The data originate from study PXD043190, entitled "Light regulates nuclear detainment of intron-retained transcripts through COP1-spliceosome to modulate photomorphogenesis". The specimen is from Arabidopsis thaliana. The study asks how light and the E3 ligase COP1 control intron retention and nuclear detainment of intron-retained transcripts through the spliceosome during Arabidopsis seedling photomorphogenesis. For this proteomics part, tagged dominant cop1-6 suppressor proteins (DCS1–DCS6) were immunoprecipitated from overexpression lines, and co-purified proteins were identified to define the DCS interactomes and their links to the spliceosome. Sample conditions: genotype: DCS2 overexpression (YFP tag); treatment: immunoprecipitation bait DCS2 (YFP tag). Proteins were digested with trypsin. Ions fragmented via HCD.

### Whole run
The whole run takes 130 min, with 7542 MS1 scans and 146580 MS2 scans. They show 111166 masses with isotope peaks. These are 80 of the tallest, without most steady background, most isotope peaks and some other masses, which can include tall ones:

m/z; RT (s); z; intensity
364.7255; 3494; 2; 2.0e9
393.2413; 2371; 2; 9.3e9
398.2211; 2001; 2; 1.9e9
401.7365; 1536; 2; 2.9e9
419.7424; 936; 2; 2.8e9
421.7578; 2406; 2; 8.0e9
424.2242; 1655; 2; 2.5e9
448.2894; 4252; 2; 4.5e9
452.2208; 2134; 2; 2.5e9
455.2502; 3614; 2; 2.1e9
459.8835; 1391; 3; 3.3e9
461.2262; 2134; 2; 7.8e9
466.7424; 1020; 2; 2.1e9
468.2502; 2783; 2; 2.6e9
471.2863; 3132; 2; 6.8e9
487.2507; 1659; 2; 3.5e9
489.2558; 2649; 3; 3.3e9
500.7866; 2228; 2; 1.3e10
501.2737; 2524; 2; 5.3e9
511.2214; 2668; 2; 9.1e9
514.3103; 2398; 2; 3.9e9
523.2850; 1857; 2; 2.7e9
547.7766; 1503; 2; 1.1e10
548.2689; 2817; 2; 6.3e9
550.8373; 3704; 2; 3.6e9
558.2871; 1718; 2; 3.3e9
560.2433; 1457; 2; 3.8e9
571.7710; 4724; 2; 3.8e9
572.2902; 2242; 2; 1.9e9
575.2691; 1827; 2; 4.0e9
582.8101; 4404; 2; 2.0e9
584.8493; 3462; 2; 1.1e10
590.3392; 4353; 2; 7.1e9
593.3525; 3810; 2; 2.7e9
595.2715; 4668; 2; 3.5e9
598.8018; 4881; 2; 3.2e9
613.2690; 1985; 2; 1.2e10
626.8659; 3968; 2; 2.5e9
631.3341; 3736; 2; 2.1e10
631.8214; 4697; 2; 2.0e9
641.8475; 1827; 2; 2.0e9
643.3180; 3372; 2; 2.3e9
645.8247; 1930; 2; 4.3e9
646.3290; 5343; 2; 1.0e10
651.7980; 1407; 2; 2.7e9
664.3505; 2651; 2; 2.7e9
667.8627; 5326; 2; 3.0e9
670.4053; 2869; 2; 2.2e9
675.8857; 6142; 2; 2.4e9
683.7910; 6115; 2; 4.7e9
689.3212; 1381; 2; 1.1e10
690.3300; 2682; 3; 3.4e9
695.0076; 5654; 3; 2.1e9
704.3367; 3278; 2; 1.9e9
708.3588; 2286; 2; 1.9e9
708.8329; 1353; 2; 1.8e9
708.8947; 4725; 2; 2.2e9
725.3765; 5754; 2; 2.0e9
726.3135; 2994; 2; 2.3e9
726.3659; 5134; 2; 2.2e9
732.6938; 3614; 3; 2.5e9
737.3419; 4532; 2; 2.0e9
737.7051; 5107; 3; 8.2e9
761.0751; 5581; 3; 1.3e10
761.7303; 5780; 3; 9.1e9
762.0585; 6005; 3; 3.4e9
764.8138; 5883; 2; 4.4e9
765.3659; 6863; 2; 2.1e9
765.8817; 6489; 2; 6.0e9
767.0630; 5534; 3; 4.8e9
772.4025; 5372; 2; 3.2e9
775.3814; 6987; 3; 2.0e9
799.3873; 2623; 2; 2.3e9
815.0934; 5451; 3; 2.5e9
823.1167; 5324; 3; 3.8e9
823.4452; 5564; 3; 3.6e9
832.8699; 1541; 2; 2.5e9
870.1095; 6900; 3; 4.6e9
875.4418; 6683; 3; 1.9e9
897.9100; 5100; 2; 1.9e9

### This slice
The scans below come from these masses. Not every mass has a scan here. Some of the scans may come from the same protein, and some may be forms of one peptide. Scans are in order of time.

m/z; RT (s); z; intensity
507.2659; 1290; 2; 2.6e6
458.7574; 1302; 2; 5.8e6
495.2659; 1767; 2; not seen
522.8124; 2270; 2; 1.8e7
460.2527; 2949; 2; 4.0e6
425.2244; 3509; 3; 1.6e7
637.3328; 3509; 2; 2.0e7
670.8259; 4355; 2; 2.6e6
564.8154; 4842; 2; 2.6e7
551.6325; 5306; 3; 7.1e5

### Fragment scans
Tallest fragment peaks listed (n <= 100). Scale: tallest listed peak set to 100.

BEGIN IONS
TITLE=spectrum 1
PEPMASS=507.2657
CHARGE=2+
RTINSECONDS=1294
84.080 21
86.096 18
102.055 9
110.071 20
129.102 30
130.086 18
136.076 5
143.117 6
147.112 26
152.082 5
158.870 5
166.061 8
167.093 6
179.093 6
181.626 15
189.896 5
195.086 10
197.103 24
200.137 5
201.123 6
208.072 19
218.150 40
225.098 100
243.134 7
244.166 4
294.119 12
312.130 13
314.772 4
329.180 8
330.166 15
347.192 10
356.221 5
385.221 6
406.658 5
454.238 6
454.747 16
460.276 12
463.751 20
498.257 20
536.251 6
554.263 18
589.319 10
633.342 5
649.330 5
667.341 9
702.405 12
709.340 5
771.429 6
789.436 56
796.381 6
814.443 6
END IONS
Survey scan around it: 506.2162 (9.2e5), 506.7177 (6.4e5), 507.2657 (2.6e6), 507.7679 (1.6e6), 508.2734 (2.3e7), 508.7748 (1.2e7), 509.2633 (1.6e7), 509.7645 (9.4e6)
Top hit: SHSIELEAK
Confidence: firm
Peak identities:
147.11  y1 +K
218.15  y2 +A
347.19  y3 +E
460.28  y4 +L
589.32  y5 +E
702.41  y6 +I
789.44  y7 +S
463.75  y8++ +H
225.10  b2 +SH
312.13  b3 +S
554.26  b5 +IE
667.34  b6 +L
796.38  b7 +E
129.10  y1-H2O
130.09  y1-NH3
200.14  y2-H2O
201.12  y2-NH3
329.18  y3-H2O
330.17  y3-NH3
771.43  y7-H2O
454.75  y8-H2O++
294.12  b3-H2O
536.25  b5-H2O
649.33  b6-H2O
197.10  a2
498.26  prec-H2O++
243.13  internal IE
84.08  imm K-NH3
86.10  imm L/I
102.06  imm E
110.07  imm H

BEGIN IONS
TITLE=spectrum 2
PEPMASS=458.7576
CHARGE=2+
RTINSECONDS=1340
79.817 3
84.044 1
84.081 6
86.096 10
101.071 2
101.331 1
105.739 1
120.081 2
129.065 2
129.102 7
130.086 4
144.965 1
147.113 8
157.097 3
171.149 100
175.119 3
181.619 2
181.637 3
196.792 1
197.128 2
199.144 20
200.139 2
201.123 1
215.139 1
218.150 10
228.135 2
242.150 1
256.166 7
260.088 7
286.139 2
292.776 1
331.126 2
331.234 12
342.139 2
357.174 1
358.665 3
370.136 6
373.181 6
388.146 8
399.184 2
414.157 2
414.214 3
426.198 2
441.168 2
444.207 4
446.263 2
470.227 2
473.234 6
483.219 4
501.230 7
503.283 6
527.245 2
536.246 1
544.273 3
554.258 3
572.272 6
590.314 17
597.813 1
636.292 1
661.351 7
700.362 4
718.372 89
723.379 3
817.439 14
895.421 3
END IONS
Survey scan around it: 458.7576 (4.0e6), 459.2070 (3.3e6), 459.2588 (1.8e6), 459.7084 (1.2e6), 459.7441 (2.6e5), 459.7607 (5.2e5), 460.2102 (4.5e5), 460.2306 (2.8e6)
Top hit: VVGASGDLAK
Confidence: firm
Peak identities:
147.11  y1 +K
218.15  y2 +A
331.23  y3 +L
446.26  y4 +D
503.28  y5 +G
590.31  y6 +S
661.35  y7 +A
718.37  y8 +G
817.44  y9 +V
199.14  b2 +VV
256.17  b3 +G
129.10  y1-H2O
130.09  y1-NH3
200.14  y2-H2O
201.12  y2-NH3
700.36  y8-H2O
171.15  a2
101.07  internal GA-CO
129.07  internal GA
157.10  internal VG
228.14  internal VGA
260.09  internal SGD
286.14  internal GDL
331.13  internal ASGD
357.17  internal GDLA
84.08  imm K-NH3
86.10  imm L/I

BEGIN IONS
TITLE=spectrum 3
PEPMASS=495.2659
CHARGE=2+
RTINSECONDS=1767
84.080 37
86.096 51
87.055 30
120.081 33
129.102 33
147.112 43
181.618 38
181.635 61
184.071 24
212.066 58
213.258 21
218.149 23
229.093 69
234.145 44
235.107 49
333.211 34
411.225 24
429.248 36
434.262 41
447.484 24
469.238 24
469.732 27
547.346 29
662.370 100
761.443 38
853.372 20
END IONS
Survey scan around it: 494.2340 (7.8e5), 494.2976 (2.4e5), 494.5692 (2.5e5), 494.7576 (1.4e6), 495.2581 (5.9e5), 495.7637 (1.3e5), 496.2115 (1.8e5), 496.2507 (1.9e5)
Top hit: NNVDLTVSK
Confidence: firm
Peak identities:
147.11  y1 +K
234.15  y2 +S
333.21  y3 +V
434.26  y4 +T
547.35  y5 +L
662.37  y6 +D
761.44  y7 +V
229.09  b2 +NN
129.10  y1-H2O
429.25  y8-H2O++
212.07  b2-NH3
87.06  a1
84.08  imm K-NH3
86.10  imm L/I

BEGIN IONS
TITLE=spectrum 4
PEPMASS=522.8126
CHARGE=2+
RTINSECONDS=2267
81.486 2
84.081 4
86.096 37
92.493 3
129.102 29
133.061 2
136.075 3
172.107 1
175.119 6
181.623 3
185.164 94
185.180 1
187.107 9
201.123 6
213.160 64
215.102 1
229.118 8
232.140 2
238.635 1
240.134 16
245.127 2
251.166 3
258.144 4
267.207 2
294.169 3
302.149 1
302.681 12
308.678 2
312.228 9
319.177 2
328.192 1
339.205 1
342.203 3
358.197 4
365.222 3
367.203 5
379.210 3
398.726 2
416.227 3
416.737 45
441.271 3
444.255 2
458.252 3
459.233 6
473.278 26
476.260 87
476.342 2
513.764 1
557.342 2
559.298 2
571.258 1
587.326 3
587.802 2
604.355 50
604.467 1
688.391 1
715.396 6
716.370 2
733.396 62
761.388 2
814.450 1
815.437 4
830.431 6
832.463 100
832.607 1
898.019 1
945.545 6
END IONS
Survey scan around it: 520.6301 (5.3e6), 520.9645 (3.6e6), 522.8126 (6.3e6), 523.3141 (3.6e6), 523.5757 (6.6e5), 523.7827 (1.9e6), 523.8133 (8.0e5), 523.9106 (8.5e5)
Top hit: VIVEKPFGR
Confidence: firm
Peak identities:
175.12  y1 +R
232.14  y2 +G
379.21  y3 +F
476.26  y4 +P
238.64  y4++
604.36  y5 +K
302.68  y5++
733.40  y6 +E
367.20  y6++
832.46  y7 +V
416.74  y7++
945.55  y8 +I
473.28  y8++
213.16  b2 +VI
312.23  b3 +V
441.27  b4 +E
458.25  y4-H2O
459.23  y4-NH3
587.33  y5-NH3
294.17  y5-NH3++
716.37  y6-NH3
358.20  y6-H2O++
814.45  y7-H2O
815.44  y7-NH3
185.16  a2
201.12  internal VE-CO
229.12  internal VE
240.13  internal EK-H2O
245.13  internal PF
258.14  internal EK
302.15  internal PFG
342.20  internal IVE
84.08  imm K-NH3
86.10  imm L/I

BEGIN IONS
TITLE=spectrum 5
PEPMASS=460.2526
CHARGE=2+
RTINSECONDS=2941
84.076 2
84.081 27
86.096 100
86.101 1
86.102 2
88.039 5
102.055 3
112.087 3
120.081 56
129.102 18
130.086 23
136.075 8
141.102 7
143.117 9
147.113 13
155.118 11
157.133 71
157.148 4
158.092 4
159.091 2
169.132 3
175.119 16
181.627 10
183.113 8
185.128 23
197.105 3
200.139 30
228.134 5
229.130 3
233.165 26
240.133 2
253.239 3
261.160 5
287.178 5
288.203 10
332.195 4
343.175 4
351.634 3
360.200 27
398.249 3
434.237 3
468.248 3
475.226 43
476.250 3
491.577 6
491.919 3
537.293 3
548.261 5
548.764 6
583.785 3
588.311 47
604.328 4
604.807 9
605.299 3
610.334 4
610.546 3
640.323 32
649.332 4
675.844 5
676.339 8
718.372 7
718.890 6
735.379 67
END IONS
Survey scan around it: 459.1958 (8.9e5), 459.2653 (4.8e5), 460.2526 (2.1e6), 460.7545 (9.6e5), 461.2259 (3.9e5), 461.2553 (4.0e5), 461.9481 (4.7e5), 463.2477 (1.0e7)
Top hit: ALFIDNAR
Confidence: firm
Peak identities:
175.12  y1 +R
360.20  y3 +NA
475.23  y4 +D
588.31  y5 +I
735.38  y6 +F
185.13  b2 +AL
332.20  b3 +F
158.09  y1-NH3
229.13  y2-NH3
343.18  y3-NH3
157.13  a2
233.17  internal LF-CO
261.16  internal LF
86.10  imm L/I
88.04  imm D
112.09  imm R-NH3
120.08  imm F

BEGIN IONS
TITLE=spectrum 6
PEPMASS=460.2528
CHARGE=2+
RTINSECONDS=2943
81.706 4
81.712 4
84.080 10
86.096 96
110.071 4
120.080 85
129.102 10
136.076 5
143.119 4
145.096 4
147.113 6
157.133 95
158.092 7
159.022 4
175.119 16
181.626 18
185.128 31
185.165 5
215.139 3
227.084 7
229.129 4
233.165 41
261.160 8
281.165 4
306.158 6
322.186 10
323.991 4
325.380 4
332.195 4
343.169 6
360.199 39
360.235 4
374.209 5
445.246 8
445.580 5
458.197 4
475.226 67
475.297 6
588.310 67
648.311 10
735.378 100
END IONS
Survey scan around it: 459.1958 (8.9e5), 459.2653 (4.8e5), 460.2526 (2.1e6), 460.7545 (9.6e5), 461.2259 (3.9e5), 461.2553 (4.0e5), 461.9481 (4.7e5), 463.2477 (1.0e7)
Same precursor as scan 5 and at about the same time. Recurring here: scan 5's b2, b3, y1, y3, y4, y5 and y6.
Top hit: ALFIDNAR
Confidence: firm
Peak identities:
175.12  y1 +R
360.20  y3 +NA
475.23  y4 +D
588.31  y5 +I
735.38  y6 +F
185.13  b2 +AL
332.20  b3 +F
158.09  y1-NH3
229.13  y2-NH3
343.17  y3-NH3
458.20  y4-NH3
157.13  a2
233.17  internal LF-CO
261.16  internal LF
86.10  imm L/I
120.08  imm F

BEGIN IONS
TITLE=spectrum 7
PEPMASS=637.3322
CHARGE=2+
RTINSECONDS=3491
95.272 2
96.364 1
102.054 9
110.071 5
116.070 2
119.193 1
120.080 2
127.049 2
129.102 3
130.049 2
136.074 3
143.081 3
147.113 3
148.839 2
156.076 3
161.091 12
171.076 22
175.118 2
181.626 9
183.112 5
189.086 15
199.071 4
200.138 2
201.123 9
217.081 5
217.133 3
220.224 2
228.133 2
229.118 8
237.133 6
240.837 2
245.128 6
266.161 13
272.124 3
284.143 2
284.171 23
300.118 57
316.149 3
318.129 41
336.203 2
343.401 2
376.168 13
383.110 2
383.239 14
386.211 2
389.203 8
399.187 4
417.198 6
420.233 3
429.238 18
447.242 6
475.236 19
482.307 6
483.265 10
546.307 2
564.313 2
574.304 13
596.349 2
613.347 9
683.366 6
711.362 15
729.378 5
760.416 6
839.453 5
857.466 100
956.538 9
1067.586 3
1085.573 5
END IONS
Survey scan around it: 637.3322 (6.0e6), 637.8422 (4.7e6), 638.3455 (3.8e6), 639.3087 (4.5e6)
Top hit: TSEVPFMVVHK
Confidence: firm
Peak identities:
147.11  y1 +K
284.17  y2 +H
383.24  y3 +V
482.31  y4 +V
613.35  y5 +M
760.42  y6 +F
857.47  y7 +P
429.24  y7++
956.54  y8 +V
1085.57  y9 +E
189.09  b2 +TS
318.13  b3 +E
417.20  b4 +V
129.10  y1-H2O
266.16  y2-H2O
171.08  b2-H2O
300.12  b3-H2O
399.19  b4-H2O
161.09  a2
389.20  a4
199.07  internal SE-H2O
201.12  internal EV-CO
217.08  internal SE
217.13  internal PF-CO
229.12  internal EV
237.13  internal VH
245.13  internal PF
316.15  internal SEV
336.20  internal VVH
376.17  internal PFM
475.24  internal VPFM
574.30  internal PFMVV
711.36  internal PFMVVH
102.05  imm E
110.07  imm H
120.08  imm F

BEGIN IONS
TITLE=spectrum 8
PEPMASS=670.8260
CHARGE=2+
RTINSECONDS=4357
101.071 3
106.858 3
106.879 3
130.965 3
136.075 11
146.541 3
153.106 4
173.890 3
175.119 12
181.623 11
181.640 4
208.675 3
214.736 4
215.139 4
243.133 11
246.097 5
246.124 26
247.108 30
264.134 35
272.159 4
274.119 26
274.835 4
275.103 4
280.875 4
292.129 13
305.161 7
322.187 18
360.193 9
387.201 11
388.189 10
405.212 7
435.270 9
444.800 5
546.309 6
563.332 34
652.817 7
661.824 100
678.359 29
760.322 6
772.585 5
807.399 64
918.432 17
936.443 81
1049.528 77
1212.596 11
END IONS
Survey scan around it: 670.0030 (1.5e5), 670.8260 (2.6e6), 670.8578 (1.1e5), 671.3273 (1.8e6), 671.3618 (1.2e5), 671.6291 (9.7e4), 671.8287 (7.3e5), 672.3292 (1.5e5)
Top hit: QYLEEDQIFR
Confidence: firm
Peak identities:
175.12  y1 +R
322.19  y2 +F
435.27  y3 +I
563.33  y4 +Q
678.36  y5 +D
807.40  y6 +E
936.44  y7 +E
1049.53  y8 +L
1212.60  y9 +Y
292.13  b2 +QY
405.21  b3 +L
305.16  y2-NH3
546.31  y4-NH3
918.43  y7-H2O
274.12  b2-H2O
275.10  b2-NH3
387.20  b3-H2O
388.19  b3-NH3
760.32  b6-H2O
101.07  a1
264.13  a2
661.82  prec-H2O++
215.14  internal LE-CO
243.13  internal LE
136.08  imm Y

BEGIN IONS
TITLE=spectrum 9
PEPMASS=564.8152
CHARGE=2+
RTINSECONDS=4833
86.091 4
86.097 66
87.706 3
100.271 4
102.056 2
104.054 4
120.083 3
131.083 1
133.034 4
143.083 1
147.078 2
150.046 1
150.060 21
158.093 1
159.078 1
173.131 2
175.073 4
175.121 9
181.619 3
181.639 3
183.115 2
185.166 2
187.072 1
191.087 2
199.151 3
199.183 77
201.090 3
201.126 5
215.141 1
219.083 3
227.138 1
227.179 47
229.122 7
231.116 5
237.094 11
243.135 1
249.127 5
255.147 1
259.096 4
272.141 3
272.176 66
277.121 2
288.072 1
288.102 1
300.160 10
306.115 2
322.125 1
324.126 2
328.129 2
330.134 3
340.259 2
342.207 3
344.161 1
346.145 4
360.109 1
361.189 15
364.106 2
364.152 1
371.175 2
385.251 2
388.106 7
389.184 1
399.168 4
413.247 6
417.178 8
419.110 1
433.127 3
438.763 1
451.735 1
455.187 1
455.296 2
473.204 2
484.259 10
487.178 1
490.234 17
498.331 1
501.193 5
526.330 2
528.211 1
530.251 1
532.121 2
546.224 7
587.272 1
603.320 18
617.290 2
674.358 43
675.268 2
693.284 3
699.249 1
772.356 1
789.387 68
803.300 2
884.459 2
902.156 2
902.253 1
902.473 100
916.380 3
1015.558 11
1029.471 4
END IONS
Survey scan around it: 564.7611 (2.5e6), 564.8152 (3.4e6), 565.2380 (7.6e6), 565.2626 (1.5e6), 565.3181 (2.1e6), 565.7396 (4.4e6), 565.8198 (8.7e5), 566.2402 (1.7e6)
Top hit: LLLDAIEGER
Confidence: firm
Peak identities:
175.12  y1 +R
361.19  y3 +GE
490.23  y4 +E
603.32  y5 +I
674.36  y6 +A
789.39  y7 +D
902.47  y8 +L
451.74  y8++
1015.56  y9 +L
227.18  b2 +LL
455.30  b4 +LD
526.33  b5 +A
158.09  y1-NH3
344.16  y3-NH3
473.20  y4-NH3
772.36  y7-NH3
884.46  y8-H2O
199.18  a2
201.13  internal LD-CO
229.12  internal LD
300.16  internal LDA
342.21  internal LLD
413.25  internal LLDA
86.10  imm L/I
102.06  imm E

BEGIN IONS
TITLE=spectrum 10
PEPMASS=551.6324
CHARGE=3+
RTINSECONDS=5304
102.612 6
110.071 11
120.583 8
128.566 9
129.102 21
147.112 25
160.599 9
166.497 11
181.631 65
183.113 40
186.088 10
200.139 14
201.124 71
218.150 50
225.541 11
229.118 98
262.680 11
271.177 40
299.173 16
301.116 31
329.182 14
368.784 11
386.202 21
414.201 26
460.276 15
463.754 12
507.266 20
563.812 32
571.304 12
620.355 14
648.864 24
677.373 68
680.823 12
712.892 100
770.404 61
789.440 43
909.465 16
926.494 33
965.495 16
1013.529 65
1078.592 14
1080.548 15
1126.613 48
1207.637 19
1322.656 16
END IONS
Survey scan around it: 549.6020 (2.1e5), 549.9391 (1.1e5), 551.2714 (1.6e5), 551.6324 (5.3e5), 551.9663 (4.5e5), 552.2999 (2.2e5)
Relative to scan 1, this peptide measures about 639.36 Da heavier. Shared peaks include that scan's y1, y2, y4, y7 and y8++.
Top hit: LDAGGILSHSIELEAK
Confidence: firm
Peak identities:
147.11  y1 +K
218.15  y2 +A
460.28  y4 +LE
789.44  y7 +SIE
926.49  y8 +H
463.75  y8++
1013.53  y9 +S
507.27  y9++
1126.61  y10 +L
563.81  y10++
620.36  y11++ +I
648.86  y12++ +G
677.37  y13++ +G
712.89  y14++ +A
770.40  y15++ +D
229.12  b2 +LD
414.20  b5 +AGG
129.10  y1-H2O
200.14  y2-H2O
329.18  y3-H2O
571.30  y5-H2O
909.47  y8-NH3
201.12  a2
386.20  a5
186.09  internal AGG
299.17  internal AGGI
301.12  internal DAGG
110.07  imm H

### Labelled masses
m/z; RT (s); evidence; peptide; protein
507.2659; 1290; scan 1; SHSIELEAK; Translocon-associated protein subunit beta (A0A178UED6)
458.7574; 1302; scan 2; VVGASGDLAK; G6PD2 (or a close relative)
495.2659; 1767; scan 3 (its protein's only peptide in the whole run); NNVDLTVSK; beta-galactosidase (A0A7G2EWN3) (rests on one peptide)
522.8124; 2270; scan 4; VIVEKPFGR; G6PD2 (or a close relative)
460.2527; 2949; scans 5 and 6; ALFIDNAR; G6PD2 (or a close relative)
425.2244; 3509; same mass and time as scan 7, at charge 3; TSEVPFMVVHK; Translocon-associated protein subunit beta (A0A178UED6)
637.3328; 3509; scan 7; TSEVPFMVVHK; Translocon-associated protein subunit beta (A0A178UED6)
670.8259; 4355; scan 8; QYLEEDQIFR; G6PD2 (or a close relative)
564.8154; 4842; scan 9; LLLDAIEGER; G6PD2 (or a close relative)
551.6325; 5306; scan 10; LDAGGILSHSIELEAK; Translocon-associated protein subunit beta (A0A178UED6)

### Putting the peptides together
- Scans 1, 7 and 10: 3 peptides of Translocon-associated protein subunit beta (AXX17_At5g13480, A0A178UED6). These scans cover residues 25-35 and 92-107 of its 195 residues.
- Scans 2, 4, 5, 6, 8 and 9: 5 peptides of Glucose-6-phosphate 1-dehydrogenase 2, chloroplastic (G6PD2, Q9FY99). These scans cover residues 114-123, 249-257, 271-280, 422-429 and 526-535 of its 596 residues. Each could also come from a close relative.